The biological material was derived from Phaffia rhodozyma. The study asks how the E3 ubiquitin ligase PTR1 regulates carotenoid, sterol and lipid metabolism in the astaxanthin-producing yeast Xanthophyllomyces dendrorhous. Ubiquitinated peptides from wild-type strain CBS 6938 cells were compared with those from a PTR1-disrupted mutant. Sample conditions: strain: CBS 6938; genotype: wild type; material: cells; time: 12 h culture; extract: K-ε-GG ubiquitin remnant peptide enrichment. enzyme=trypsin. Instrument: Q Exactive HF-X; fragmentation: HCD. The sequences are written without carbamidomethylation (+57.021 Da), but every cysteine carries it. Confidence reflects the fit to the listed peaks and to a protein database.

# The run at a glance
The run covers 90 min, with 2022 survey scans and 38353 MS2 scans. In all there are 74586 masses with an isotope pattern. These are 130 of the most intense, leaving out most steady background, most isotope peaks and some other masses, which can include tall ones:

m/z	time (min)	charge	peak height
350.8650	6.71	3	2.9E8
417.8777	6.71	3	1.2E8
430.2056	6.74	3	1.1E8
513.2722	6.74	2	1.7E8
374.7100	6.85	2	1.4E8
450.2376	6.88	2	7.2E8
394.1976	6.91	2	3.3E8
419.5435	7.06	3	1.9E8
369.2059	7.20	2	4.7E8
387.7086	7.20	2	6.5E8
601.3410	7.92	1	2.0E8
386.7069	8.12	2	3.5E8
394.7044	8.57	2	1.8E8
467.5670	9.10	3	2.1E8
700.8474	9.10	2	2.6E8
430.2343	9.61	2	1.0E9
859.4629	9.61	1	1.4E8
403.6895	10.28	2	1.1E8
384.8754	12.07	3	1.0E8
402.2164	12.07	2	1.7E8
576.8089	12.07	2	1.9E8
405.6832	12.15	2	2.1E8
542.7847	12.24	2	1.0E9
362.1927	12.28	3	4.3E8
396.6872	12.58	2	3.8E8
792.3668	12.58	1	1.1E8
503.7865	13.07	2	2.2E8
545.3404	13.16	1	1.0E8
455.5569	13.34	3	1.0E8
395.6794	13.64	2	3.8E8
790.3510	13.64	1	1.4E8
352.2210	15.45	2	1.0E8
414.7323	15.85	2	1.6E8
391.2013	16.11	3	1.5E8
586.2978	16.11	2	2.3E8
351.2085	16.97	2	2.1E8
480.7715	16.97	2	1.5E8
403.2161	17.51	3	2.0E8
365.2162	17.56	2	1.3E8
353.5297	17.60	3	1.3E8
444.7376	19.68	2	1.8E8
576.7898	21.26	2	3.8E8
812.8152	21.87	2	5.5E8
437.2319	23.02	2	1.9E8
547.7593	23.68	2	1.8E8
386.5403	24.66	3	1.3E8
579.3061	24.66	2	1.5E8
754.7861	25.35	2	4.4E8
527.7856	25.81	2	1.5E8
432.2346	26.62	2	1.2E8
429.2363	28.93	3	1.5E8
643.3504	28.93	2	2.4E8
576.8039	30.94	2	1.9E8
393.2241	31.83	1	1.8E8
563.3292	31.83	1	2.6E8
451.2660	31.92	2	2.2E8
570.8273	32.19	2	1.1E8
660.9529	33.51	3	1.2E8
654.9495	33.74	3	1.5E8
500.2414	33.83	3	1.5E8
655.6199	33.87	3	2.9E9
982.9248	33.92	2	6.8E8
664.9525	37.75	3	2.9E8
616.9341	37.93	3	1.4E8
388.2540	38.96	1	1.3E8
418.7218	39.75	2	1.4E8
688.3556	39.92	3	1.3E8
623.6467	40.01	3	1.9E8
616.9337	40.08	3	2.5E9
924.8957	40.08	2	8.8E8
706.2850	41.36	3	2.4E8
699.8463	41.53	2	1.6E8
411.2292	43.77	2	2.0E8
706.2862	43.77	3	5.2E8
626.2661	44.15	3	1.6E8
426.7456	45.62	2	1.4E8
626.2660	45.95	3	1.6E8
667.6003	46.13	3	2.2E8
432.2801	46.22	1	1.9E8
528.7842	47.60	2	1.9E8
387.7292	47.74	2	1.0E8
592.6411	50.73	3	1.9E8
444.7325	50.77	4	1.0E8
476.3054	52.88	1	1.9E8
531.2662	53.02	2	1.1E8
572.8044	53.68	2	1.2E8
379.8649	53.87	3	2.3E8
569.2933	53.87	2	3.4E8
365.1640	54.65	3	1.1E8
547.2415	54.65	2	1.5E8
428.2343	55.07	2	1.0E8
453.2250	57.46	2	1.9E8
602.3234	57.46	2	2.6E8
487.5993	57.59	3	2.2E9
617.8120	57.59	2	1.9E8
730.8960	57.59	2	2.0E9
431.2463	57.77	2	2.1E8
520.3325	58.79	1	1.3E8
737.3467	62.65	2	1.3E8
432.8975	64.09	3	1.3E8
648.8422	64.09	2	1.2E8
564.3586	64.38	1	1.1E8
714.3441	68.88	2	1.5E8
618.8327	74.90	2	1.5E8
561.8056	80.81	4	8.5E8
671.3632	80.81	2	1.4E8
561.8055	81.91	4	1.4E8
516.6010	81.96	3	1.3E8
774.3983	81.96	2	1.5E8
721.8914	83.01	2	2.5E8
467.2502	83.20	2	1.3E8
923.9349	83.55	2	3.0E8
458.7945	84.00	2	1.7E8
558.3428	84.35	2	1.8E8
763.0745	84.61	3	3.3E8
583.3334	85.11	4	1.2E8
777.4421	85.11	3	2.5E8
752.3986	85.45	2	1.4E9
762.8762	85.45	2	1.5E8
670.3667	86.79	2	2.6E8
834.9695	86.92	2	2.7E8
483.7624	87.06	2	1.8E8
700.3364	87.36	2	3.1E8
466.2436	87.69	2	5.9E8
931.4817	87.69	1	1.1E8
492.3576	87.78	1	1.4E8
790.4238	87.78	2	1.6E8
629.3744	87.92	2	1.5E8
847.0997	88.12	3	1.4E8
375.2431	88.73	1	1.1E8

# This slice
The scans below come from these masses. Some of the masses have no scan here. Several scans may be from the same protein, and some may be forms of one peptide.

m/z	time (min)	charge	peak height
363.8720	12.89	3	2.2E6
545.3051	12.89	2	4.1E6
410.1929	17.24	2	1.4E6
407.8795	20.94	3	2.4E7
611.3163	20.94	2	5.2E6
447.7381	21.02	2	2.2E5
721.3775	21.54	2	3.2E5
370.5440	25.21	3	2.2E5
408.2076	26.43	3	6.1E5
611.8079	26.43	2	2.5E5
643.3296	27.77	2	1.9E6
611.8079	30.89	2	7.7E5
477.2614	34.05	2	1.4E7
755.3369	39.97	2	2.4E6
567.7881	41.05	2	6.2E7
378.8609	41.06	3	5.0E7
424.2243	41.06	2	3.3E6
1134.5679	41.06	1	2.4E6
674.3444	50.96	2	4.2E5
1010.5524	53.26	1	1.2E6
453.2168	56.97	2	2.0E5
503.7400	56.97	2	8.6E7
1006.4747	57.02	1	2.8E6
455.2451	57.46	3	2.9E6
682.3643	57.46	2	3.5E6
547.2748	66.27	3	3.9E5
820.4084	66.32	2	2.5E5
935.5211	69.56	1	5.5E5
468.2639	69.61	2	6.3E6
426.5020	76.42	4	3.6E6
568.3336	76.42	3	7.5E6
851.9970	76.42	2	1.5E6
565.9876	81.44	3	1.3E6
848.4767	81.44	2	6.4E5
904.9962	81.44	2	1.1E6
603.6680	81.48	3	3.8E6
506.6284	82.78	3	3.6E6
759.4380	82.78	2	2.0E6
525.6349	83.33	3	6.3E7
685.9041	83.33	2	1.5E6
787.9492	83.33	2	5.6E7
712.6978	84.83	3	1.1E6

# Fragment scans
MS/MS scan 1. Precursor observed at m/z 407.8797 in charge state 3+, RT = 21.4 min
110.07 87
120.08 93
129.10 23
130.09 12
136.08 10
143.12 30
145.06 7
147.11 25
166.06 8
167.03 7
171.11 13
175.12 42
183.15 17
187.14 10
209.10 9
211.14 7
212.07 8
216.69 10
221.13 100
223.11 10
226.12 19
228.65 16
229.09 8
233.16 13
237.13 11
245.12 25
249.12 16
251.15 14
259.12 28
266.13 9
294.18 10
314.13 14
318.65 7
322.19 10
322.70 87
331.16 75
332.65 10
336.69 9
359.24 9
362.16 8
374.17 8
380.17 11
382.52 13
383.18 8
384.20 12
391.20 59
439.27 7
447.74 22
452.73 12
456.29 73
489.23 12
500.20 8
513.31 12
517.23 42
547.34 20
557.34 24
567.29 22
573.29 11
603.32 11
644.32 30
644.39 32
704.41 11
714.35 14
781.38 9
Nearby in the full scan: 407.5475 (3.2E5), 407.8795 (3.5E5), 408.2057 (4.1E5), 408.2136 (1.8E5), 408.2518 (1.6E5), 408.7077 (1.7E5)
Likeliest peptide: NNVLHANHFR
Assignment confidence: 98%
Protein: 60S ribosomal protein L13 (A0A0F7SPD5, Phaffia rhodozyma)
Fragment assignments: 110.07: H immonium; 120.08: F immonium; 175.12: y(1); 212.07: b(2)-17; 229.09: b(2); 322.19: y(2); 391.20: y(6)^2; 447.74: y(7)^2; 573.29: y(4); 644.32: y(5); 781.38: y(6)
Likely also present: HQNHFTPLAR, charge 3, m/z 407.55; its peaks: 266.13: b(2); 359.24: y(3); 380.17: b(3); 456.29: y(4); 517.23: b(4); 557.34: y(5); 704.41: y(6)

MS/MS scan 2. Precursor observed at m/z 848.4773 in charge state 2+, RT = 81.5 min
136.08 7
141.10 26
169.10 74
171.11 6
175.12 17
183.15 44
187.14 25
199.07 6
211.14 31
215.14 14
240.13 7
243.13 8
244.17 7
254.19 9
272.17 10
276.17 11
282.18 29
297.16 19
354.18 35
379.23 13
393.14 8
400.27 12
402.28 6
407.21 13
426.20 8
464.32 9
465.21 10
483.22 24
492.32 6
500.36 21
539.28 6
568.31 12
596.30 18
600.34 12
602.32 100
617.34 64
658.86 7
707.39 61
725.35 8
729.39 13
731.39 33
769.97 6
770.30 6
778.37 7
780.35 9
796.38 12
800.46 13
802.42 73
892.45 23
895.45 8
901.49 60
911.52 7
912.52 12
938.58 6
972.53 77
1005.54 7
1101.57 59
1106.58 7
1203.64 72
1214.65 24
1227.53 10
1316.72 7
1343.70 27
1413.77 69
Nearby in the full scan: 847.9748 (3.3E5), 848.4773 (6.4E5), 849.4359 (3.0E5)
Likeliest peptide: APIPLPTLYEAEKPR isolated at M+1
Assignment confidence: 99%
Protein: 60S ribosomal protein L13 (A0A0F7SPD5, Phaffia rhodozyma)
Fragment assignments: 136.08: Y immonium; 141.10: a(2); 169.10: b(2); 175.12: y(1); 254.19: a(3); 272.17: y(2); 282.18: b(3); 379.23: b(4); 400.27: y(3); 464.32: a(5); 492.32: b(5); 600.34: y(5); 602.32: y(10)^2; 658.86: y(11)^2; 707.39: y(12)^2; 729.39: y(6); 892.45: y(7); 1005.54: y(8); 1106.58: y(9); 1203.64: y(10); 1316.72: y(11); 1413.77: y(12)

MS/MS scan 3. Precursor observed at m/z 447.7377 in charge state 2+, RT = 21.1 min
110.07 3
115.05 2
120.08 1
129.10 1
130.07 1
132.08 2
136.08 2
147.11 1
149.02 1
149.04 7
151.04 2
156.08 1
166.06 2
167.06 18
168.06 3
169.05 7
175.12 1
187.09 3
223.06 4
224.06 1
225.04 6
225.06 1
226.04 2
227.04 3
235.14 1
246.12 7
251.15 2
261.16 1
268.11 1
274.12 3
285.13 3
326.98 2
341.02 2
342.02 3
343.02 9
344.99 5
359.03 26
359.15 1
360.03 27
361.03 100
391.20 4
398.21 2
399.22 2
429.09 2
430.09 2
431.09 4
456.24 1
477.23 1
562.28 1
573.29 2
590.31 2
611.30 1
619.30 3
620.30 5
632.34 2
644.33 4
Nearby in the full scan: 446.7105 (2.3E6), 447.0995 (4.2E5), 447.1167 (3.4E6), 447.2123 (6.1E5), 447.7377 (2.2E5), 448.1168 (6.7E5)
Relative to scan 1, this peptide measures about 327.16 Da lighter. Shared peaks include that scan's y(1), y(5) and y(6)^2.
Likeliest peptide: LHANHFR
Assignment confidence: 55%
Not ruled out: anything else 45%
Protein: 60S ribosomal protein L13 (A0A0F7SPD5, Phaffia rhodozyma), if the peptide is right
Fragment assignments: 110.07: H immonium; 120.08: F immonium; 175.12: y(1); 251.15: b(2); 391.20: y(6)^2; 573.29: b(5); 644.33: y(5)

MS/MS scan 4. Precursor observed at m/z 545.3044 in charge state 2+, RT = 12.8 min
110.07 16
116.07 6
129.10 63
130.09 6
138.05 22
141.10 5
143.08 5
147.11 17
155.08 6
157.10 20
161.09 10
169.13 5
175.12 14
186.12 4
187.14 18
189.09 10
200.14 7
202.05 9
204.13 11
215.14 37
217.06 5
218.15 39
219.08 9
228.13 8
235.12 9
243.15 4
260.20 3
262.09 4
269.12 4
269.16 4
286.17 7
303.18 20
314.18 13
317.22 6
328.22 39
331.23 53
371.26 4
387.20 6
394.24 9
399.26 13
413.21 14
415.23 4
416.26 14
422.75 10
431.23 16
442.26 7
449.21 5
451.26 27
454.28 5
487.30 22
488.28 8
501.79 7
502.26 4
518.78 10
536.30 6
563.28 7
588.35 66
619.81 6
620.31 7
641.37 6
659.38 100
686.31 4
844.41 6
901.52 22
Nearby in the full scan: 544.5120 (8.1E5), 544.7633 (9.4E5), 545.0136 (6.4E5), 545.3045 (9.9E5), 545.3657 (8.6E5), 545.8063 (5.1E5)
Likeliest peptide: STK[GG]ATALGAR
Assignment confidence: 99%
Protein: 60S ribosomal protein L13 (A0A0F7SPD5, Phaffia rhodozyma)
Fragment assignments: 161.09: a(2); 175.12: y(1); 189.09: b(2); 286.17: internal TAL; 303.18: y(3); 413.21: b(3)-18; 415.23: internal TK[GG]A; 416.26: y(4); 431.23: b(3); 442.26: y(8)-18^2; 451.26: y(8)^2; 487.30: y(5); 501.79: y(9)^2; 536.30: p-18^2; 588.35: y(6); 641.37: y(7)-18; 659.38: y(7); 901.52: y(8)

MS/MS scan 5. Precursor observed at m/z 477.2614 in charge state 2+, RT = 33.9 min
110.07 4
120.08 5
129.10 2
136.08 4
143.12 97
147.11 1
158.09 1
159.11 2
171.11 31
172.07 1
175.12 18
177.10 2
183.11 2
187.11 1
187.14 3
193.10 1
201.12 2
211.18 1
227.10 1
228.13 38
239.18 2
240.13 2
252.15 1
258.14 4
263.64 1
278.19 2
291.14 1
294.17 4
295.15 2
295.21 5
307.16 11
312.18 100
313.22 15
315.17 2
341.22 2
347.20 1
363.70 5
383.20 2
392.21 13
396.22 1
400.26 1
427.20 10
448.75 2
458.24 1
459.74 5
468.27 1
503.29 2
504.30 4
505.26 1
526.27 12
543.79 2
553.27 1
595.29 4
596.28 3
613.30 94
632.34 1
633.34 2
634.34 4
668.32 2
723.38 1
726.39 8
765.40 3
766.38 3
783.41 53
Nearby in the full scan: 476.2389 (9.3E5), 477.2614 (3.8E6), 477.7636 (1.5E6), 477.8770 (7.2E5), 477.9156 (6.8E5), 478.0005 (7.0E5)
Likeliest peptide: GLGISVDHR
Assignment confidence: 99%
Protein: 60S ribosomal protein L13 (A0A0F7SPD5, Phaffia rhodozyma)
Fragment assignments: 110.07: H immonium; 143.12: a(2); 158.09: y(1)-17; 159.11: internal SV-28; 171.11: b(2); 175.12: y(1); 183.11: internal IS-18; 187.11: internal SV; 201.12: internal IS; 228.13: b(3); 240.13: internal GIS-18; 258.14: internal GIS; 263.64: y(4)^2; 294.17: y(2)-18; 295.15: y(2)-17; 307.16: y(5)^2; 312.18: y(2); 313.22: a(4); 341.22: b(4); 363.70: y(6)^2; 383.20: y(7)-18^2; 392.21: y(7)^2; 427.20: y(3); 448.75: y(8)^2; 526.27: y(4); 595.29: y(5)-18; 596.28: y(5)-17; 613.30: y(5); 726.39: y(6); 765.40: y(7)-18; 766.38: y(7)-17; 783.41: y(7)
Likely also present: GGGFEGVTAR, charge 2, m/z 475.74; its peaks: 172.07: b(3); 347.20: y(3); 503.29: y(5); 632.34: y(6)

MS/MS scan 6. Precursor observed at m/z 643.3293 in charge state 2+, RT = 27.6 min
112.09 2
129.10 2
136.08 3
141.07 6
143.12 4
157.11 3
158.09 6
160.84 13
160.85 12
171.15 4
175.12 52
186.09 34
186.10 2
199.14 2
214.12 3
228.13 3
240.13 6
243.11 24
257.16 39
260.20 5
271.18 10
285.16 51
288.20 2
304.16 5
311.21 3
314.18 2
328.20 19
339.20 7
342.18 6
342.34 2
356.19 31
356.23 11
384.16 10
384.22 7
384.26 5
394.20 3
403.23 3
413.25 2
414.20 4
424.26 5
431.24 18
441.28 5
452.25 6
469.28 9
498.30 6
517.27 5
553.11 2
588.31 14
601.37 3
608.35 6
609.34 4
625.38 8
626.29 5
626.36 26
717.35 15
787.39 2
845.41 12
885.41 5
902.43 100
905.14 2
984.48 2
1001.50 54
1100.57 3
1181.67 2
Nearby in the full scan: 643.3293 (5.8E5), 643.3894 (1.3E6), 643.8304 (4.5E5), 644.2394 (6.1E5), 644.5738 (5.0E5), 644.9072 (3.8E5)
Likeliest peptide: GGAVVGQEANVER
Assignment confidence: 99%
Protein: 60S ribosomal protein L13 (A0A0F7SPD5, Phaffia rhodozyma)
Fragment assignments: 112.09: R-17 immonium; 157.11: y(1)-18; 158.09: a(3); 171.15: internal VV-28; 175.12: y(1); 186.09: b(3); 199.14: internal VV; 214.12: internal NV; 228.13: internal GAV; 257.16: a(4); 285.16: b(4); 304.16: y(2); 356.23: a(5); 384.22: b(5); 403.23: y(3); 414.20: y(7)-18^2; 517.27: y(4); 588.31: y(5); 717.35: y(6); 845.41: y(7); 885.41: y(8)-17; 902.43: y(8); 984.48: y(9)-17; 1001.50: y(9); 1100.57: y(10)

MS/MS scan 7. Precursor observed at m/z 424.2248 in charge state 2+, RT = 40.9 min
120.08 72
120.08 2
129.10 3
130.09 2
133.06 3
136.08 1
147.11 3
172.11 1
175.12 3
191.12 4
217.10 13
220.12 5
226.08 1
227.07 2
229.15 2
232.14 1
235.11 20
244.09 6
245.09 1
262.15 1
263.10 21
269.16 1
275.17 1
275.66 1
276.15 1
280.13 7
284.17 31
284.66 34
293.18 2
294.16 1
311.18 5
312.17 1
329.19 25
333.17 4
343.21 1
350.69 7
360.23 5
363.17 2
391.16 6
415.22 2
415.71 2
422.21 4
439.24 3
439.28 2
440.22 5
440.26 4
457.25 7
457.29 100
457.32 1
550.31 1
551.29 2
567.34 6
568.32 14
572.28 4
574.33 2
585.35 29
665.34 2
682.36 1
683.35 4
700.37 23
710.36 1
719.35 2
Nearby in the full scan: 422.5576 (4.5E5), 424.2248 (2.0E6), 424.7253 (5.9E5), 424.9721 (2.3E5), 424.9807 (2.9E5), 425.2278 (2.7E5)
Likeliest peptide: FDQPGRK
Assignment confidence: 98%
Protein: 60S ribosomal protein L13 (A0A0F7SPD5, Phaffia rhodozyma)
Fragment assignments: 120.08: F immonium; 129.10: y(1)-18; 130.09: y(1)-17; 147.11: y(1); 229.15: y(4)^2; 235.11: a(2); 244.09: internal DQ; 245.09: b(2)-18; 263.10: b(2); 284.66: y(5)-17^2; 293.18: y(5)^2; 311.18: internal PGR; 343.21: y(3)-17; 350.69: y(6)^2; 360.23: y(3); 363.17: a(3); 391.16: b(3); 415.22: p-18^2; 415.71: p-17^2; 439.24: internal QPGR; 439.28: y(4)-18; 440.26: y(4)-17; 457.29: y(4); 568.32: y(5)-17; 585.35: y(5); 682.36: y(6)-18; 683.35: y(6)-17; 700.37: y(6)

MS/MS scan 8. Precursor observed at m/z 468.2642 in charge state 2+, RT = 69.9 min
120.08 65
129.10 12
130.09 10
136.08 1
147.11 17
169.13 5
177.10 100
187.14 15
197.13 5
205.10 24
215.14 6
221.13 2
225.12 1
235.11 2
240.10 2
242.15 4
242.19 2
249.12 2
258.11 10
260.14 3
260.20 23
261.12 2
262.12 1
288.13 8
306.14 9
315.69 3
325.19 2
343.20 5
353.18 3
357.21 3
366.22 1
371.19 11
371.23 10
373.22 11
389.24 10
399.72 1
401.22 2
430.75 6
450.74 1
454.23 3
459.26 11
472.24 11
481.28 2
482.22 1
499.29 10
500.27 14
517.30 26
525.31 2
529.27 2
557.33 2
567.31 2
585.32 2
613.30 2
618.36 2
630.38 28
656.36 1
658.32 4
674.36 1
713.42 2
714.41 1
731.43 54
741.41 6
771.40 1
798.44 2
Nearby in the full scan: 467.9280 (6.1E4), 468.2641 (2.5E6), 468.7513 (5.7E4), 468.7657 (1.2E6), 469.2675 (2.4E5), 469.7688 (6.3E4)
Likeliest peptide: GFTLQELK
Assignment confidence: 99%
Protein: 60S ribosomal protein L13 (A0A0F7SPD5, Phaffia rhodozyma)
Fragment assignments: 120.08: F immonium; 129.10: y(1)-18; 130.09: y(1)-17; 147.11: y(1); 177.10: a(2); 187.14: internal TL-28; 197.13: internal TL-18; 205.10: b(2); 215.14: internal TL; 221.13: internal FT-28; 240.10: internal QE-18; 242.15: internal LQ; 242.19: y(2)-18; 249.12: internal FT; 258.11: internal QE; 260.20: y(2); 288.13: b(3)-18; 306.14: b(3); 315.69: y(5)^2; 325.19: internal TLQ-18; 343.20: internal TLQ; 353.18: internal LQE-18; 357.21: y(6)-18^2; 366.22: y(6)^2; 371.19: internal LQE; 371.23: y(3)-18; 389.24: y(3); 401.22: b(4)-18; 430.75: y(7)-18^2; 459.26: p-18^2; 472.24: internal TLQE; 499.29: y(4)-18; 500.27: y(4)-17; 517.30: y(4); 529.27: b(5)-18; 630.38: y(5); 658.32: b(6)-18; 713.42: y(6)-18; 714.41: y(6)-17; 731.43: y(6); 771.40: b(7)-18

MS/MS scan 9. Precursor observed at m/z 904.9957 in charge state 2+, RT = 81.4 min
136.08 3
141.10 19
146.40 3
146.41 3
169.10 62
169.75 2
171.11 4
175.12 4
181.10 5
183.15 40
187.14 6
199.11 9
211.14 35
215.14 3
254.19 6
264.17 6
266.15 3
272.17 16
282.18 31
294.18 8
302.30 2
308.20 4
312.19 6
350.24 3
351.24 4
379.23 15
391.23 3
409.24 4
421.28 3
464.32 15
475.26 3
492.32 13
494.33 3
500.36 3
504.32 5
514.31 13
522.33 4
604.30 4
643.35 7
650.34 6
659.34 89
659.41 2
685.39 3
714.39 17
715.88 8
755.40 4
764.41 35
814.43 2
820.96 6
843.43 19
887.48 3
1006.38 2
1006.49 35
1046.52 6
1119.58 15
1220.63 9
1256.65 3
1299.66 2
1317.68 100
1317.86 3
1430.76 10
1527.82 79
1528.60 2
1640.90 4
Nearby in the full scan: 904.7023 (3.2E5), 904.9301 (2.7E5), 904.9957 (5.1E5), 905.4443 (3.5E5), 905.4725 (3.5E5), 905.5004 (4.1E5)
Likeliest peptide: APIPLPTLYEAEK[GG]PR
Assignment confidence: 99%
Protein: 60S ribosomal protein L13 (A0A0F7SPD5, Phaffia rhodozyma)
Fragment assignments: 136.08: Y immonium; 141.10: a(2); 169.10: b(2); 171.11: internal PT-28; 175.12: y(1); 181.10: internal PT-18; 183.15: internal PI-28; 187.14: internal TL-28; 199.11: internal PT; 211.14: internal PI; 215.14: internal TL; 254.19: a(3); 264.17: b(3)-18; 272.17: y(2); 282.18: b(3); 294.18: internal LPT-18; 308.20: internal PIP; 312.19: internal LPT; 351.24: a(4); 379.23: b(4); 409.24: internal PLPT; 421.28: internal PIPL; 464.32: a(5); 475.26: internal PTLY; 492.32: b(5); 514.31: y(3); 522.33: internal PLPTL; 604.30: internal PTLYE; 643.35: y(4); 650.34: y(10)-18^2; 659.34: y(10)^2; 685.39: internal PLPTLY; 714.39: y(5); 715.88: y(11)^2; 755.40: y(12)-18^2; 764.41: y(12)^2; 820.96: y(13)^2; 843.43: y(6); 1006.49: y(7); 1119.58: y(8); 1220.63: y(9); 1299.66: y(10)-18; 1317.68: y(10); 1430.76: y(11); 1527.82: y(12); 1640.90: y(13)

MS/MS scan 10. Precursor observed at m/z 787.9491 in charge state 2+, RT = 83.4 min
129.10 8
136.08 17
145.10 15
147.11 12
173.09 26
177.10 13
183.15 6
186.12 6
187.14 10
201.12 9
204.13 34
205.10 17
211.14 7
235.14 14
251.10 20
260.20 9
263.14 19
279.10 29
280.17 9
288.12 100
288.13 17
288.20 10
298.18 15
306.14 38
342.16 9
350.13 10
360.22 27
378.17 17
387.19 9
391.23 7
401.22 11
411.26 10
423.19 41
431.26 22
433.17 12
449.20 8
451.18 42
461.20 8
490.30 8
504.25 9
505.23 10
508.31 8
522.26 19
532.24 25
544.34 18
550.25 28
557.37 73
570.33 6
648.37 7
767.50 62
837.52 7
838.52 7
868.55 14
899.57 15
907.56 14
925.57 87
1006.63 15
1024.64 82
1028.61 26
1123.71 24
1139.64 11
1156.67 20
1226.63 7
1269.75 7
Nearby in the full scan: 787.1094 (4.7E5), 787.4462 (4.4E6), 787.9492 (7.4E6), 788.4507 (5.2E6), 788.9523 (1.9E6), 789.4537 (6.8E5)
Relative to scan 8, this peptide measures about 639.37 Da heavier. Shared peaks include scan 8's b(2), b(3) and y(1). Moved by the same mass: scan 8's y(2) to 899.57 (y(8) here), y(3) to 1028.61 (y(9) here), y(4) to 1156.67 (y(10) here), y(5) to 1269.75 (y(11) here).
Likeliest peptide: GFTLQELK[GG]LAGVGK
Assignment confidence: 99%
Protein: 60S ribosomal protein L13 (A0A0F7SPD5, Phaffia rhodozyma)
Fragment assignments: 129.10: y(1)-18; 147.11: y(1); 177.10: a(2); 186.12: y(2)-18; 204.13: y(2); 205.10: b(2); 288.13: b(3)-18; 306.14: b(3); 360.22: y(4); 401.22: b(4)-18; 431.26: y(5); 544.34: y(6); 570.33: y(10)-17^2; 899.57: y(8); 1028.61: y(9); 1139.64: y(10)-17; 1156.67: y(10); 1269.75: y(11)

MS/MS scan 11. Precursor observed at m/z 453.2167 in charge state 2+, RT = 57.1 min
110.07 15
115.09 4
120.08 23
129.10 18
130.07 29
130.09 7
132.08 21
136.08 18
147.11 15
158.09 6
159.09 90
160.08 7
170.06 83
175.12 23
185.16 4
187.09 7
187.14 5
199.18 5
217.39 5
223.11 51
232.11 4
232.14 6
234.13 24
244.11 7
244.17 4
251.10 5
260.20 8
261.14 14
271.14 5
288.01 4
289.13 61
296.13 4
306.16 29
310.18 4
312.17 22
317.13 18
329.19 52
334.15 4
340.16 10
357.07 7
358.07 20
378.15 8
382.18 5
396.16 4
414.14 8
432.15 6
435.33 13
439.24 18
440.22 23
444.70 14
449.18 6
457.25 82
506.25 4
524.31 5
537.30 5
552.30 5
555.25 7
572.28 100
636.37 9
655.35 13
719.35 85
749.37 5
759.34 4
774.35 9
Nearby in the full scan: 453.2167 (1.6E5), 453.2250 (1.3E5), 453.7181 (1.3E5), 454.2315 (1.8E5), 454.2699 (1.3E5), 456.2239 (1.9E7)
Likeliest peptide: WFDQPGR
Assignment confidence: 99%
Protein: 60S ribosomal protein L13 (A0A0F7SPD5, Phaffia rhodozyma)
Fragment assignments: 120.08: F immonium; 158.09: y(1)-17; 159.09: W immonium; 175.12: y(1); 232.14: y(2); 306.16: a(2); 312.17: y(3)-17; 329.19: y(3); 334.15: b(2); 439.24: y(4)-18; 440.22: y(4)-17; 444.70: p-17^2; 449.18: b(3); 457.25: y(4); 555.25: y(5)-17; 572.28: y(5); 719.35: y(6)

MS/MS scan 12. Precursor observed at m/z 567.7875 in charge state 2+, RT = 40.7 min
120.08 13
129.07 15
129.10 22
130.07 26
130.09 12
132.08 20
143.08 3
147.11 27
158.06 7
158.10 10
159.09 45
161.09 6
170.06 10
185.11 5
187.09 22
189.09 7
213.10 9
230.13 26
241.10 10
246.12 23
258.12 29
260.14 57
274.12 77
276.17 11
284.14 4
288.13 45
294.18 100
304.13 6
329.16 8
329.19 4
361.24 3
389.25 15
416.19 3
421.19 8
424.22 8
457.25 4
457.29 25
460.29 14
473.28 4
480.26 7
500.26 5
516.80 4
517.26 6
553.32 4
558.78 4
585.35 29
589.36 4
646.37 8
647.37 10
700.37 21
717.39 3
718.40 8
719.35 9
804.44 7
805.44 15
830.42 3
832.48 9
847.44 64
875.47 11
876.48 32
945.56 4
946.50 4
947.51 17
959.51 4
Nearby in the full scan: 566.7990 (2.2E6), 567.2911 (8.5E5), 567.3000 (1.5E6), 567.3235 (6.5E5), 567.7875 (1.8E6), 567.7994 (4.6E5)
Against scan 7, this peptide measures about 287.13 Da heavier. The two peak together, so the shorter may have broken off the longer in the ion source. Shared peaks include that scan's y(1), y(4), y(5) and y(6).
Likeliest peptide: TWFDQPGRK
Assignment confidence: 99%
Protein: 60S ribosomal protein L13 (A0A0F7SPD5, Phaffia rhodozyma)
Fragment assignments: 120.08: F immonium; 129.10: y(1)-18; 130.09: y(1)-17; 147.11: y(1); 159.09: W immonium; 260.14: a(2); 288.13: b(2); 424.22: y(7)^2; 457.29: y(4); 517.26: y(8)^2; 558.78: p-18^2; 585.35: y(5); 700.37: y(6); 830.42: y(7)-17; 847.44: y(7)

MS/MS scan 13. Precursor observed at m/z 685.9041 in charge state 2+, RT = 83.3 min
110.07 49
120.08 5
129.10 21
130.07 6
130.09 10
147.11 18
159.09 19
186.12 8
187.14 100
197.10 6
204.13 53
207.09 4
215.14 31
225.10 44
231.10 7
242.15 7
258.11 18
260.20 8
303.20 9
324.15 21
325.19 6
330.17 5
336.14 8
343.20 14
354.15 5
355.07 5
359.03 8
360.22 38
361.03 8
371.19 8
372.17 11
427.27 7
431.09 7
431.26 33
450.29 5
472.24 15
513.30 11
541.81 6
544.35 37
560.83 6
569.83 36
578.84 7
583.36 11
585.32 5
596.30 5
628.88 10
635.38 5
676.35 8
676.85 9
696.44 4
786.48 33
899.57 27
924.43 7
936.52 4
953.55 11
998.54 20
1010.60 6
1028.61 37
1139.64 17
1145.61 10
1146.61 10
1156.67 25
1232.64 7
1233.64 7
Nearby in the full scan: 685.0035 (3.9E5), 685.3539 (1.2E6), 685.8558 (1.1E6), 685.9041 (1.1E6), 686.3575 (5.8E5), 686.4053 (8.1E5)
Compared with scan 10, this peptide measures about 204.09 Da lighter. The two peak together, so the shorter may have broken off the longer in the ion source. The peaks in common include scan 10's y(1), y(2), y(4), y(5), y(6), y(8), y(9) and y(10).
Likeliest peptide: TLQELK[GG]LAGVGK
Assignment confidence: 99%
Protein: 60S ribosomal protein L13 (A0A0F7SPD5, Phaffia rhodozyma)
Fragment assignments: 129.10: y(1)-18; 130.09: y(1)-17; 147.11: y(1); 186.12: y(2)-18; 187.14: a(2); 204.13: y(2); 215.14: b(2); 242.15: internal LQ; 258.11: internal QE; 303.20: y(3); 325.19: b(3)-18; 343.20: b(3); 360.22: y(4); 371.19: internal LQE; 427.27: internal K[GG]LA; 431.26: y(5); 450.29: y(8)^2; 472.24: b(4); 544.35: y(6); 569.83: y(10)-18^2; 578.84: y(10)^2; 585.32: b(5); 635.38: y(11)^2; 786.48: y(7); 899.57: y(8); 1010.60: y(9)-18; 1028.61: y(9); 1139.64: y(10)-17; 1156.67: y(10)

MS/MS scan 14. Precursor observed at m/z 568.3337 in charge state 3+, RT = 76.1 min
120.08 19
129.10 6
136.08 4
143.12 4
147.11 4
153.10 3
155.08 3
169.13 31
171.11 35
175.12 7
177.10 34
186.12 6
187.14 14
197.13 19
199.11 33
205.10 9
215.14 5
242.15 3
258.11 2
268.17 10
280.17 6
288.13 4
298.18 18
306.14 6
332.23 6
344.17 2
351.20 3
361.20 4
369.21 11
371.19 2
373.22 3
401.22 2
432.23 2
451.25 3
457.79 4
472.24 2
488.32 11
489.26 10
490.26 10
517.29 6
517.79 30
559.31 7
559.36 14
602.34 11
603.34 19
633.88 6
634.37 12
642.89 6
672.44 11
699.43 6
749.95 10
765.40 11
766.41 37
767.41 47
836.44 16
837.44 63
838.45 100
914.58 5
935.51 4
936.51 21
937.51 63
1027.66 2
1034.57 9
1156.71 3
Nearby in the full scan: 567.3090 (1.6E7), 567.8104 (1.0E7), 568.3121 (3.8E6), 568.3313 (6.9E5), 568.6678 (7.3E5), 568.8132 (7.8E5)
Compared with scan 10, this peptide measures about 128.10 Da heavier. Shared peaks include that scan's b(2), b(3) and y(1). Moved by the same mass: that scan's y(2) to 332.23 (y(3) here), y(4) to 488.32 (y(5) here), y(5) to 559.36 (y(6) here), y(6) to 672.44 (y(7) here), y(8) to 1027.66 (y(9) here).
Likeliest peptide: GFTLQELK[GG]LAGVGKK
Assignment confidence: 99%
Protein: 60S ribosomal protein L13 (A0A0F7SPD5, Phaffia rhodozyma)
Fragment assignments: 120.08: F immonium; 129.10: y(1)-18; 147.11: y(1); 177.10: a(2); 205.10: b(2); 242.15: internal LAG; 288.13: b(3)-18; 306.14: b(3); 332.23: y(3); 371.19: internal LQE; 401.22: b(4)-18; 457.79: y(8)^2; 472.24: internal TLQE; 488.32: y(5); 559.36: y(6); 633.88: y(11)-18^2; 634.37: y(11)-17^2; 642.89: y(11)^2; 672.44: y(7); 699.43: y(12)^2; 749.95: y(13)^2; 914.58: y(8); 1027.66: y(9); 1156.71: y(10)
Likely also present: TPVAYIQWR, charge 2, m/z 567.31; its peaks: 175.12: y(1); 199.11: b(2); 298.18: b(3); 361.20: y(2); 369.21: b(4); 489.26: y(3); 602.34: y(4); 765.40: y(5); 836.44: y(6); 935.51: y(7)

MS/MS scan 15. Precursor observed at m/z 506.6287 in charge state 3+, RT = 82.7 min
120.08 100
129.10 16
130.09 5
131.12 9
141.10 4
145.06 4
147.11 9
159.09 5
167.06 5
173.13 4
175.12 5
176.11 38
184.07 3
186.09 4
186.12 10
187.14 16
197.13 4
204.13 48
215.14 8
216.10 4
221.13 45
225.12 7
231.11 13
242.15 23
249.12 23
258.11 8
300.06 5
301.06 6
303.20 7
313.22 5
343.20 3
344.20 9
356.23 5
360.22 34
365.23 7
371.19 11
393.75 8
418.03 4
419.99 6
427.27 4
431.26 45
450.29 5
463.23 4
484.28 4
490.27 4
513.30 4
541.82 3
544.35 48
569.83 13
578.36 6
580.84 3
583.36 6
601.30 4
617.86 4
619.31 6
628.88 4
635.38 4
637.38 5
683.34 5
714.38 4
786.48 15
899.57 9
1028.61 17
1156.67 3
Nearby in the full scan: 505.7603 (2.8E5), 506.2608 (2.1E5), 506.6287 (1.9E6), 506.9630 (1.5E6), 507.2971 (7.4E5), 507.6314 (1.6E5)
Against scan 10, this peptide measures about 57.02 Da lighter. Shared peaks include that scan's y(1), y(2), y(4), y(5), y(6), y(8), y(9) and y(10). Moved by the same mass: that scan's b(3) to 249.12 (b(2) here).
Likeliest peptide: FTLQELK[GG]LAGVGK
Assignment confidence: 99%
Protein: 60S ribosomal protein L13 (A0A0F7SPD5, Phaffia rhodozyma)
Fragment assignments: 120.08: F immonium; 129.10: y(1)-18; 130.09: y(1)-17; 147.11: y(1); 186.12: y(2)-18; 187.14: internal TL-28; 197.13: internal TL-18; 204.13: y(2); 215.14: internal TL; 221.13: a(2); 231.11: b(2)-18; 242.15: internal LQ; 249.12: b(2); 258.11: internal QE; 303.20: y(3); 343.20: y(4)-17; 344.20: b(3)-18; 356.23: internal LK[GG]; 360.22: y(4); 371.19: internal LQE; 393.75: y(7)^2; 427.27: internal K[GG]LA; 431.26: y(5); 450.29: y(8)^2; 484.28: internal LQEL; 490.27: b(4); 544.35: y(6); 569.83: y(10)-18^2; 601.30: b(5)-18; 619.31: b(5); 635.38: y(11)^2; 714.38: b(6)-18; 786.48: y(7); 899.57: y(8); 1028.61: y(9); 1156.67: y(10)

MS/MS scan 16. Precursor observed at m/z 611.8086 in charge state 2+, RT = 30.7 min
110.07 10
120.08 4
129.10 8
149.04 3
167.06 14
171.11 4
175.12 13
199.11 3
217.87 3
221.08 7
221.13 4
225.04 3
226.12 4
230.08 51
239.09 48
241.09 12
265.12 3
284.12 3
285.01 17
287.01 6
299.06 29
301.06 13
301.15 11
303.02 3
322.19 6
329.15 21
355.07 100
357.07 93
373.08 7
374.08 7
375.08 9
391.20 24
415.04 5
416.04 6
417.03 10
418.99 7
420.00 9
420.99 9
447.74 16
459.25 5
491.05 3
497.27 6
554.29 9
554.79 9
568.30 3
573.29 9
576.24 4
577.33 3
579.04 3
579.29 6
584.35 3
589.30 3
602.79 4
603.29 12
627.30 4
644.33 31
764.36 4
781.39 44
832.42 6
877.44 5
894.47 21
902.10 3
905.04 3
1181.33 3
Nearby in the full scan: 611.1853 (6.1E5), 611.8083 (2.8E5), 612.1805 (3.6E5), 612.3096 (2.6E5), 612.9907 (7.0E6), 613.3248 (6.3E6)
Relative to scan 1, this peptide measures about 0.99 Da heavier. Shared peaks include scan 1's y(1), y(2), y(4), y(5), y(6), y(6)^2 and y(7)^2. Moved by the same mass: scan 1's b(2) to 230.08.
Likeliest peptide: N[Deamidated]NVLHANHFR
Assignment confidence: 75%
Not ruled out: NN[Deamidated]VLHANHFR 20%
Protein: 60S ribosomal protein L13 (A0A0F7SPD5, Phaffia rhodozyma)
Fragment assignments, assuming the first: 110.07: H immonium; 120.08: F immonium; 175.12: y(1); 230.08: b(2); 301.15: a(3); 322.19: y(2); 329.15: b(3); 391.20: y(6)^2; 447.74: y(7)^2; 459.25: y(3); 497.27: y(8)^2; 554.29: y(9)^2; 573.29: y(4); 603.29: p-17^2; 627.30: y(5)-17; 644.33: y(5); 764.36: b(7); 781.39: y(6); 877.44: y(7)-17; 894.47: y(7)

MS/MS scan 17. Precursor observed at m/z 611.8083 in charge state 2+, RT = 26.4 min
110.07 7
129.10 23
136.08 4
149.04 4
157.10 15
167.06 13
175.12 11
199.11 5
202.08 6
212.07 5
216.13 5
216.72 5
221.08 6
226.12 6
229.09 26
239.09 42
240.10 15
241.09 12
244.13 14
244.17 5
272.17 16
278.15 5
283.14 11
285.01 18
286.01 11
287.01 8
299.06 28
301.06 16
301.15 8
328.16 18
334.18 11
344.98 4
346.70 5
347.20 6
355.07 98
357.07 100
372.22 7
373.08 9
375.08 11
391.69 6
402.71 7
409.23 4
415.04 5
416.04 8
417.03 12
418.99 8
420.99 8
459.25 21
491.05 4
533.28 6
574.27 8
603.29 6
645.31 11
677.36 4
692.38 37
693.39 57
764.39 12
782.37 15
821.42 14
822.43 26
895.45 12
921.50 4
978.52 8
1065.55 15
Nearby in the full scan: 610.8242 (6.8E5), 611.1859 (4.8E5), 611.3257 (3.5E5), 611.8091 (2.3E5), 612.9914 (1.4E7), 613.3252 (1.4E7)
Compared with scan 1, this peptide measures about 0.98 Da heavier. The peaks in common include scan 1's b(2) and y(1). Shifted by that mass, divided by the ion's charge: that scan's y(4) to 574.27, y(5) to 645.31, y(6) to 782.37, y(6)^2 to 391.69.
Likeliest peptide: NNVLHAN[Deamidated]HFR
Assignment confidence: 99%
Protein: 60S ribosomal protein L13 (A0A0F7SPD5, Phaffia rhodozyma)
Fragment assignments: 110.07: H immonium; 175.12: y(1); 212.07: b(2)-17; 229.09: b(2); 328.16: b(3); 391.69: y(6)^2; 459.25: y(3); 574.27: y(4); 603.29: p-17^2; 645.31: y(5); 782.37: y(6); 895.45: y(7)

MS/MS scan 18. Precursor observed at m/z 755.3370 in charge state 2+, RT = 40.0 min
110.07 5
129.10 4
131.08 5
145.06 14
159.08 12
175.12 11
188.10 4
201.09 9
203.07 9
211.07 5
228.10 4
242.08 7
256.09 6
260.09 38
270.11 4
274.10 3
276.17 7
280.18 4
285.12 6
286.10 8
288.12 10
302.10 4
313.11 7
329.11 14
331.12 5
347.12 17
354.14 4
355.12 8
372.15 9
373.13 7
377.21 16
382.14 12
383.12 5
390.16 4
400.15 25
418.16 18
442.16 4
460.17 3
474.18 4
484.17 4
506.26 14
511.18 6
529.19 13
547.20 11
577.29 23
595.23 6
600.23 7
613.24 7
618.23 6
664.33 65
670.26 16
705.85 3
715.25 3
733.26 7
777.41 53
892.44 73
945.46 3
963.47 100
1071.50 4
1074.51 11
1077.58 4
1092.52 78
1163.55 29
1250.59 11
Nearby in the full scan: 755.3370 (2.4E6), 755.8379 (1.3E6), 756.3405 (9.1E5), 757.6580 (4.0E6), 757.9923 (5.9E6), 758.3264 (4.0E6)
Likeliest peptide: SGDSAEADLSAETTR
Assignment confidence: 99%
Protein: 60S ribosomal protein L13 (A0A0F7SPD5, Phaffia rhodozyma)
Fragment assignments: 131.08: internal SA-28; 145.06: b(2); 159.08: internal SA; 175.12: y(1); 201.09: internal AE; 203.07: internal DS; 242.08: b(3)-18; 256.09: internal DSA-18; 260.09: b(3); 270.11: internal SAE-18; 274.10: internal DSA; 276.17: y(2); 288.12: internal SAE; 329.11: b(4)-18; 331.12: internal GDSA; 347.12: b(4); 377.21: y(3); 390.16: a(5); 400.15: b(5)-18; 418.16: b(5); 506.26: y(4); 529.19: b(6)-18; 547.20: b(6); 577.29: y(5); 600.23: b(7)-18; 618.23: b(7); 664.33: y(6); 715.25: b(8)-18; 733.26: b(8); 777.41: y(7); 892.44: y(8); 945.46: y(9)-18; 963.47: y(9); 1074.51: y(10)-18; 1092.52: y(10); 1163.55: y(11); 1250.59: y(12)

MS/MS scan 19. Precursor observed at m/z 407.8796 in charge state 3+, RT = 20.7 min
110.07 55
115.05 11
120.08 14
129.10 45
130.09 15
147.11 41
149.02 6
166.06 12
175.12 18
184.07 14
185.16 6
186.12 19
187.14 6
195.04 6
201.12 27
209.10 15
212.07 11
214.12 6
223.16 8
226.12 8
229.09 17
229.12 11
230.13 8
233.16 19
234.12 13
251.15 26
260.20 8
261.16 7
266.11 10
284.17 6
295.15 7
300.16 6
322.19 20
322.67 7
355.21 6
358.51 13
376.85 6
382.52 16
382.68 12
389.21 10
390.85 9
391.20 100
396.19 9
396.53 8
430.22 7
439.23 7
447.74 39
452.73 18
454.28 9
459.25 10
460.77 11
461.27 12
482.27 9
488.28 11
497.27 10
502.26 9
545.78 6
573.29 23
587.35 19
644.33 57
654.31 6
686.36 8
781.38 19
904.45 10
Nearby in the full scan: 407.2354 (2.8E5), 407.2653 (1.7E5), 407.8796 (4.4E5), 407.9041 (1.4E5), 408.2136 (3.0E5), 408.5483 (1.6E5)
Same precursor as scan 1. Recurring here: that scan's b(2), y(1), y(2), y(4), y(5), y(6), y(6)^2 and y(7)^2.
Likeliest peptide: NNVLHANHFR
Assignment confidence: 99%
Protein: 60S ribosomal protein L13 (A0A0F7SPD5, Phaffia rhodozyma)
Fragment assignments: 110.07: H immonium; 120.08: F immonium; 175.12: y(1); 186.12: internal NV-28; 209.10: internal HA; 212.07: b(2)-17; 214.12: internal NV; 223.16: internal LH-28; 229.09: b(2); 230.13: y(3)^2; 251.15: internal LH; 322.19: y(2); 322.67: y(5)^2; 382.68: y(6)-17^2; 391.20: y(6)^2; 439.23: y(7)-17^2; 447.74: y(7)^2; 459.25: y(3); 497.27: y(8)^2; 545.78: y(9)-17^2; 573.29: y(4); 644.33: y(5); 781.38: y(6)

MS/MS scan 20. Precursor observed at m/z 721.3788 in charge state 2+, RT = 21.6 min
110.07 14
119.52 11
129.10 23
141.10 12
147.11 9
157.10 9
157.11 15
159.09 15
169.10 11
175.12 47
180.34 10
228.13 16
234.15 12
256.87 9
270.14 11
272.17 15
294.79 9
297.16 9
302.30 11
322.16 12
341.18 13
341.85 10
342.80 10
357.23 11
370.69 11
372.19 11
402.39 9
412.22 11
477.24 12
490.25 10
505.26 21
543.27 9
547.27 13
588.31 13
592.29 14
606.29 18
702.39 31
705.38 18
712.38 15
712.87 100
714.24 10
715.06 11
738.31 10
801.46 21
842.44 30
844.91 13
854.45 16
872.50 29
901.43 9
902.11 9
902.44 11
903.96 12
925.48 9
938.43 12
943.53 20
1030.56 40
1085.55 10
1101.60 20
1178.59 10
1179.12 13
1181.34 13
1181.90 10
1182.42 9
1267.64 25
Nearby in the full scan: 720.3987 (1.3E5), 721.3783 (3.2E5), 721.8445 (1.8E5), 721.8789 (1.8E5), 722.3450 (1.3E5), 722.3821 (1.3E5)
Relative to scan 6, this peptide measures about 156.10 Da heavier. The peaks in common include that scan's y(1), y(5) and y(8).
Likeliest peptide: RGGAVVGQEANVER
Assignment confidence: 70%
Not ruled out: anything else 30%
Protein: 60S ribosomal protein L13 (A0A0F7SPD5, Phaffia rhodozyma), if the peptide is right
Fragment assignments: 157.11: y(1)-18; 175.12: y(1); 228.13: internal GAV; 588.31: y(5); 712.38: p-18^2; 712.87: p-17^2; 854.45: b(9); 902.44: y(8); 925.48: b(10); 1267.64: b(13)

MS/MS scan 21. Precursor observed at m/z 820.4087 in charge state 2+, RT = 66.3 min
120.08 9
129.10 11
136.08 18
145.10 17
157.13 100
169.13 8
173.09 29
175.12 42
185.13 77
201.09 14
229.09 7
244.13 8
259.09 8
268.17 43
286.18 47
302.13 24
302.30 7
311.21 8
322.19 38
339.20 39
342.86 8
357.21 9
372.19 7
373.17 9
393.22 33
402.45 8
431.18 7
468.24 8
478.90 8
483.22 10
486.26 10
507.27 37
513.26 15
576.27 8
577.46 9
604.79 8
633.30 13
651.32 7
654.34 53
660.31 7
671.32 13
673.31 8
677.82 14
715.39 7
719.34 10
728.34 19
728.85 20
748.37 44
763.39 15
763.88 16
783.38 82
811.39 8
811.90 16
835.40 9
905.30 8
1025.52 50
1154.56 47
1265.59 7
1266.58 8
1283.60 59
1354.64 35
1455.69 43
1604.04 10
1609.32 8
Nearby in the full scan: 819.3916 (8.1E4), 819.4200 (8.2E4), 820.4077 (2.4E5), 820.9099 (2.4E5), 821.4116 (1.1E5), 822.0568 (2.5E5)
Likeliest peptide: AITAEEK[GG]EFNAFR
Assignment confidence: 99%
Protein: 60S ribosomal protein L13 (A0A0F7SPD5, Phaffia rhodozyma)
Fragment assignments: 120.08: F immonium; 145.10: internal TA-28; 157.13: a(2); 173.09: internal TA; 175.12: y(1); 185.13: b(2); 201.09: internal AE; 259.09: internal EE; 268.17: b(3)-18; 286.18: b(3); 302.13: internal TAE; 322.19: y(2); 339.20: b(4)-18; 357.21: b(4); 372.19: internal EK[GG]; 393.22: y(3); 431.18: internal TAEE; 468.24: b(5)-18; 486.26: b(5); 507.27: y(4); 513.26: y(7)^2; 633.30: y(9)-18^2; 654.34: y(5); 677.82: y(10)^2; 719.34: y(11)-18^2; 728.34: y(11)^2; 728.85: y(11)^2 isotope; 783.38: y(6); 811.90: p-17^2; 1025.52: y(7); 1154.56: y(8); 1265.59: y(9)-18; 1266.58: y(9)-17; 1283.60: y(9); 1354.64: y(10); 1455.69: y(11)

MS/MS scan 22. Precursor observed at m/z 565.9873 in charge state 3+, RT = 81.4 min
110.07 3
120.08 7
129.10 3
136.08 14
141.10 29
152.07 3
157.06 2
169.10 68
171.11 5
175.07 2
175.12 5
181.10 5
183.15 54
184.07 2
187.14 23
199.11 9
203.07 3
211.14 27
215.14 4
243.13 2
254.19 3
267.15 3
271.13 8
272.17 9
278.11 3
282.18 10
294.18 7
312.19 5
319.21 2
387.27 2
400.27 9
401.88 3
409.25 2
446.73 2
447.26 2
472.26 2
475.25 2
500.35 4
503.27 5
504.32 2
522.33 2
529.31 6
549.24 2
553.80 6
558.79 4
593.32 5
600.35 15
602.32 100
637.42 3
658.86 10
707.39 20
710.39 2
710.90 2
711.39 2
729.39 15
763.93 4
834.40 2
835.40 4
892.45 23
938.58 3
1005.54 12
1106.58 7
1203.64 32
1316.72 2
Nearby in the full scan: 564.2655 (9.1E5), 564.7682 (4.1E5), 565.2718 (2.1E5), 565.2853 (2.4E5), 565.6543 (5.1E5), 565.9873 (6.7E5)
Likeliest peptide: APIPLPTLYEAEKPR isolated at M+1
Assignment confidence: 99%
Protein: 60S ribosomal protein L13 (A0A0F7SPD5, Phaffia rhodozyma)
Fragment assignments: 136.08: Y immonium; 141.10: a(2); 169.10: b(2); 171.11: internal PT-28; 175.12: y(1); 181.10: internal PT-18; 183.15: internal PI-28; 187.14: internal TL-28; 199.11: internal PT; 211.14: internal PI; 215.14: internal TL; 254.19: a(3); 272.17: y(2); 282.18: b(3); 294.18: internal LPT-18; 312.19: internal LPT; 400.27: y(3); 409.25: internal PLPT; 446.73: y(7)^2; 475.25: internal PTLY; 503.27: y(8)^2; 522.33: internal PLPTL; 529.31: y(4); 553.80: y(9)^2; 593.32: y(10)-18^2; 600.35: y(5); 602.32: y(10)^2; 658.86: y(11)^2; 707.39: y(12)^2; 729.39: y(6); 763.93: y(13)^2; 892.45: y(7); 1005.54: y(8); 1106.58: y(9); 1203.64: y(10); 1316.72: y(11)

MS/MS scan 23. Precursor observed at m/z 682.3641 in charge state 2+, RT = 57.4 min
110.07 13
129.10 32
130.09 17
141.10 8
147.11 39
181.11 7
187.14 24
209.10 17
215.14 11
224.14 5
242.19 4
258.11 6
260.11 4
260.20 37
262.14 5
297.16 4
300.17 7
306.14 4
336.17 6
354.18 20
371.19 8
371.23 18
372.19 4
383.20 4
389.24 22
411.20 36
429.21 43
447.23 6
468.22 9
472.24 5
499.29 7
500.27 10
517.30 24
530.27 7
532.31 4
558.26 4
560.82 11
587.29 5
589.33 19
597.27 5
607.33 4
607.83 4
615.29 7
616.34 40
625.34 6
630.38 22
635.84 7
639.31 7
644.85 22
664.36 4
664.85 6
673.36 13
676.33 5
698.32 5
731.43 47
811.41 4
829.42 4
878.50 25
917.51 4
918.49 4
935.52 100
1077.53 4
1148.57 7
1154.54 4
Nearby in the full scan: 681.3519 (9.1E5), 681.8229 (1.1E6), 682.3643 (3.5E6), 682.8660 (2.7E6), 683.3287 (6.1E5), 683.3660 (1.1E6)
Against scan 8, this peptide measures about 428.20 Da heavier. Recurring here: that scan's y(1), y(2), y(3), y(4), y(5) and y(6).
Likeliest peptide: EGK[GG]GFTLQELK
Assignment confidence: 99%
Protein: 60S ribosomal protein L13 (A0A0F7SPD5, Phaffia rhodozyma)
Fragment assignments: 129.10: y(1)-18; 130.09: y(1)-17; 147.11: y(1); 187.14: internal TL-28; 215.14: internal TL; 242.19: y(2)-18; 258.11: internal QE; 260.20: y(2); 300.17: internal GK[GG]; 306.14: internal GFT; 371.19: internal LQE; 371.23: y(3)-18; 389.24: y(3); 411.20: b(3)-18; 429.21: b(3); 447.23: internal K[GG]GF; 468.22: b(4)-18; 472.24: internal TLQE; 499.29: y(4)-18; 500.27: y(4)-17; 517.30: y(4); 589.33: y(9)^2; 615.29: b(5)-18; 630.38: y(5); 673.36: p-18^2; 731.43: y(6); 829.42: b(7)-18; 878.50: y(7); 917.51: y(8)-18; 918.49: y(8)-17; 935.52: y(8)

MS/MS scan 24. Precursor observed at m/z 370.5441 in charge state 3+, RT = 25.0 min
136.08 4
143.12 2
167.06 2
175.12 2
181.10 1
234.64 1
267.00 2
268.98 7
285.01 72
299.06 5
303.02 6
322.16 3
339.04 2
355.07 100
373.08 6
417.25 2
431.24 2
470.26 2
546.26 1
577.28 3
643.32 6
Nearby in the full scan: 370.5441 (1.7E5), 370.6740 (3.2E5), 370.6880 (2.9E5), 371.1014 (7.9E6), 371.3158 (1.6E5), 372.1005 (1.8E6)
Likeliest peptide: GLGISVDHRR
Assignment confidence: 55%
Not ruled out: anything else 45%
Protein: 60S ribosomal protein L13 (A0A0F7SPD5, Phaffia rhodozyma), if the peptide is right
Fragment assignments: 143.12: a(2); 175.12: y(1); 234.64: y(3)^2; 470.26: y(8)^2

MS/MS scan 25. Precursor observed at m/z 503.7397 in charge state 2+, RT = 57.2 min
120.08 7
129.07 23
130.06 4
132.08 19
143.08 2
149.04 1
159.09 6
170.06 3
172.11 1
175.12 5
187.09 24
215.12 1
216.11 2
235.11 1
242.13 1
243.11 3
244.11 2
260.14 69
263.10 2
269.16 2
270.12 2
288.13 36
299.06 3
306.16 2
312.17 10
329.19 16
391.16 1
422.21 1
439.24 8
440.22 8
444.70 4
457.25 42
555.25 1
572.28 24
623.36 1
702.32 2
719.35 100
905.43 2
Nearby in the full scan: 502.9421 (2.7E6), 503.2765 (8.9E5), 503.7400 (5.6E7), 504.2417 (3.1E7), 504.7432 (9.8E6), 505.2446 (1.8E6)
Against scan 11, the neutral mass is about 101.05 Da heavier. The two peak together, so the shorter may have broken off the longer in the ion source. Recurring here: that scan's y(1), y(3), y(4), y(5) and y(6).
Likeliest peptide: TWFDQPGR
Assignment confidence: 99%
Protein: 60S ribosomal protein L13 (A0A0F7SPD5, Phaffia rhodozyma)
Fragment assignments: 120.08: F immonium; 159.09: W immonium; 175.12: y(1); 215.12: y(2)-17; 235.11: internal FD-28; 260.14: a(2); 263.10: internal FD; 270.12: b(2)-18; 288.13: b(2); 312.17: y(3)-17; 329.19: y(3); 391.16: internal FDQ; 439.24: y(4)-18; 440.22: y(4)-17; 444.70: y(7)-17^2; 457.25: y(4); 555.25: y(5)-17; 572.28: y(5); 702.32: y(6)-17; 719.35: y(6); 905.43: y(7)

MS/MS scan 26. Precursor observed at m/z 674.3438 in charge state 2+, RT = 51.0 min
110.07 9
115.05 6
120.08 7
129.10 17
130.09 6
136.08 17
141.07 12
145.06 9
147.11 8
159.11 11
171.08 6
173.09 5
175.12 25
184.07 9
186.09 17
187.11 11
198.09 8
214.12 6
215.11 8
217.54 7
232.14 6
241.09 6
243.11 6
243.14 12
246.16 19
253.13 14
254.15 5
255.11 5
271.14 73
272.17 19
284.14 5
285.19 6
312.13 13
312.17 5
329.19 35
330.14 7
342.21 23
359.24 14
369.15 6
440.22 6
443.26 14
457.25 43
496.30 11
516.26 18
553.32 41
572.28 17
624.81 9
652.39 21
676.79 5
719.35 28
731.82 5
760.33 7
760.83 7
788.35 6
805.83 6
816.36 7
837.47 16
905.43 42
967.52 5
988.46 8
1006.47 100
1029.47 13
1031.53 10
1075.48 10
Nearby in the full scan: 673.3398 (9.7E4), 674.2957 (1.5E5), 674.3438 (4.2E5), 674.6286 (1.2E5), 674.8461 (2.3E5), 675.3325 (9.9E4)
Relative to scan 25, this peptide measures about 341.21 Da heavier. The peaks in common include scan 25's y(1), y(3), y(4), y(5), y(6) and y(7).
Likeliest peptide: VK[GG]TWFDQPGR
Assignment confidence: 99%
Protein: 60S ribosomal protein L13 (A0A0F7SPD5, Phaffia rhodozyma)
Fragment assignments: 120.08: F immonium; 175.12: y(1); 215.11: y(2)-17; 232.14: y(2); 312.17: y(3)-17; 329.19: y(3); 342.21: b(2); 440.22: y(4)-17; 443.26: b(3); 457.25: y(4); 572.28: y(5); 624.81: y(9)^2; 719.35: y(6); 905.43: y(7); 988.46: y(8)-18; 1006.47: y(8)

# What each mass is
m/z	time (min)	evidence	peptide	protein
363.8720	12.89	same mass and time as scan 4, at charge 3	STK[GG]ATALGAR	60S ribosomal protein L13 (A0A0F7SPD5)
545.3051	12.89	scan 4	STK[GG]ATALGAR	60S ribosomal protein L13 (A0A0F7SPD5)
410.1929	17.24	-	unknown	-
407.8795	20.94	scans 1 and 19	NNVLHANHFR	60S ribosomal protein L13 (A0A0F7SPD5)
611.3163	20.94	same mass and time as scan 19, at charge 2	NNVLHANHFR	60S ribosomal protein L13 (A0A0F7SPD5)
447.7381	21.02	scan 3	LHANHFR (uncertain)	60S ribosomal protein L13 (A0A0F7SPD5), if the peptide is right
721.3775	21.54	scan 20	RGGAVVGQEANVER (uncertain)	60S ribosomal protein L13 (A0A0F7SPD5), if the peptide is right
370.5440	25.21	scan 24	GLGISVDHRR (uncertain)	60S ribosomal protein L13 (A0A0F7SPD5), if the peptide is right
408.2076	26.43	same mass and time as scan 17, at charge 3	NNVLHAN[Deamidated]HFR	60S ribosomal protein L13 (A0A0F7SPD5)
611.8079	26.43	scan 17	NNVLHAN[Deamidated]HFR	60S ribosomal protein L13 (A0A0F7SPD5)
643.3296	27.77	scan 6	GGAVVGQEANVER	60S ribosomal protein L13 (A0A0F7SPD5)
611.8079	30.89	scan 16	N[Deamidated]NVLHANHFR (site uncertain)	60S ribosomal protein L13 (A0A0F7SPD5)
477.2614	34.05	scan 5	GLGISVDHR	60S ribosomal protein L13 (A0A0F7SPD5)
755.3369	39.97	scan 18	SGDSAEADLSAETTR	60S ribosomal protein L13 (A0A0F7SPD5)
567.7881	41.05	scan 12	TWFDQPGRK	60S ribosomal protein L13 (A0A0F7SPD5)
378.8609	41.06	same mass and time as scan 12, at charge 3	TWFDQPGRK	60S ribosomal protein L13 (A0A0F7SPD5)
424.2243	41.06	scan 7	FDQPGRK	60S ribosomal protein L13 (A0A0F7SPD5)
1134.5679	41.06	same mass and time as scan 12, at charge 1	TWFDQPGRK	60S ribosomal protein L13 (A0A0F7SPD5)
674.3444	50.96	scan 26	VK[GG]TWFDQPGR	60S ribosomal protein L13 (A0A0F7SPD5)
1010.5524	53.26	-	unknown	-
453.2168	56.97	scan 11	WFDQPGR	60S ribosomal protein L13 (A0A0F7SPD5)
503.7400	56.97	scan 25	TWFDQPGR	60S ribosomal protein L13 (A0A0F7SPD5)
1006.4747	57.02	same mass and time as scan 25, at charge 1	TWFDQPGR	60S ribosomal protein L13 (A0A0F7SPD5)
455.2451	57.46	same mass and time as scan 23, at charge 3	EGK[GG]GFTLQELK	60S ribosomal protein L13 (A0A0F7SPD5)
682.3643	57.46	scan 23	EGK[GG]GFTLQELK	60S ribosomal protein L13 (A0A0F7SPD5)
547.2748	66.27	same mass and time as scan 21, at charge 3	AITAEEK[GG]EFNAFR	60S ribosomal protein L13 (A0A0F7SPD5)
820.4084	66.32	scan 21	AITAEEK[GG]EFNAFR	60S ribosomal protein L13 (A0A0F7SPD5)
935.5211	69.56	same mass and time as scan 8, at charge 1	GFTLQELK	60S ribosomal protein L13 (A0A0F7SPD5)
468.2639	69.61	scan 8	GFTLQELK	60S ribosomal protein L13 (A0A0F7SPD5)
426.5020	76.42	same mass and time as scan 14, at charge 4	GFTLQELK[GG]LAGVGKK	60S ribosomal protein L13 (A0A0F7SPD5)
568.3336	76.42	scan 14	GFTLQELK[GG]LAGVGKK	60S ribosomal protein L13 (A0A0F7SPD5)
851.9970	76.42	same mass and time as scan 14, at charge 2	GFTLQELK[GG]LAGVGKK	60S ribosomal protein L13 (A0A0F7SPD5)
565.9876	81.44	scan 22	APIPLPTLYEAEKPR isolated at M+1	60S ribosomal protein L13 (A0A0F7SPD5)
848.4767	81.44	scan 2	APIPLPTLYEAEKPR isolated at M+1	60S ribosomal protein L13 (A0A0F7SPD5)
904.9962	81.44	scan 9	APIPLPTLYEAEK[GG]PR	60S ribosomal protein L13 (A0A0F7SPD5)
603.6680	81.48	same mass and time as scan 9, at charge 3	APIPLPTLYEAEK[GG]PR	60S ribosomal protein L13 (A0A0F7SPD5)
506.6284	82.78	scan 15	FTLQELK[GG]LAGVGK	60S ribosomal protein L13 (A0A0F7SPD5)
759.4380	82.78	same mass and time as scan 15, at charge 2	FTLQELK[GG]LAGVGK	60S ribosomal protein L13 (A0A0F7SPD5)
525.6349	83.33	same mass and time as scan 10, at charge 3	GFTLQELK[GG]LAGVGK	60S ribosomal protein L13 (A0A0F7SPD5)
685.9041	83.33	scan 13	TLQELK[GG]LAGVGK	60S ribosomal protein L13 (A0A0F7SPD5)
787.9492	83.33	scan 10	GFTLQELK[GG]LAGVGK	60S ribosomal protein L13 (A0A0F7SPD5)
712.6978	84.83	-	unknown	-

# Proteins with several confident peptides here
- Scans 1, 2, 4, 5, 6, 7, 8, 9, 10, 11, 12, 13, 14, 15, 16, 17, 18, 19, 21, 22, 23, 25 and 26: 18 peptides of 60S ribosomal protein L13 (A0A0F7SPD5, Phaffia rhodozyma). These scans cover residues 24-33, 40-50, 58-67, 89-106, 110-118, 121-133 and 153-195 of its 226 residues. Scans 3, 20 and 24 may belong here too.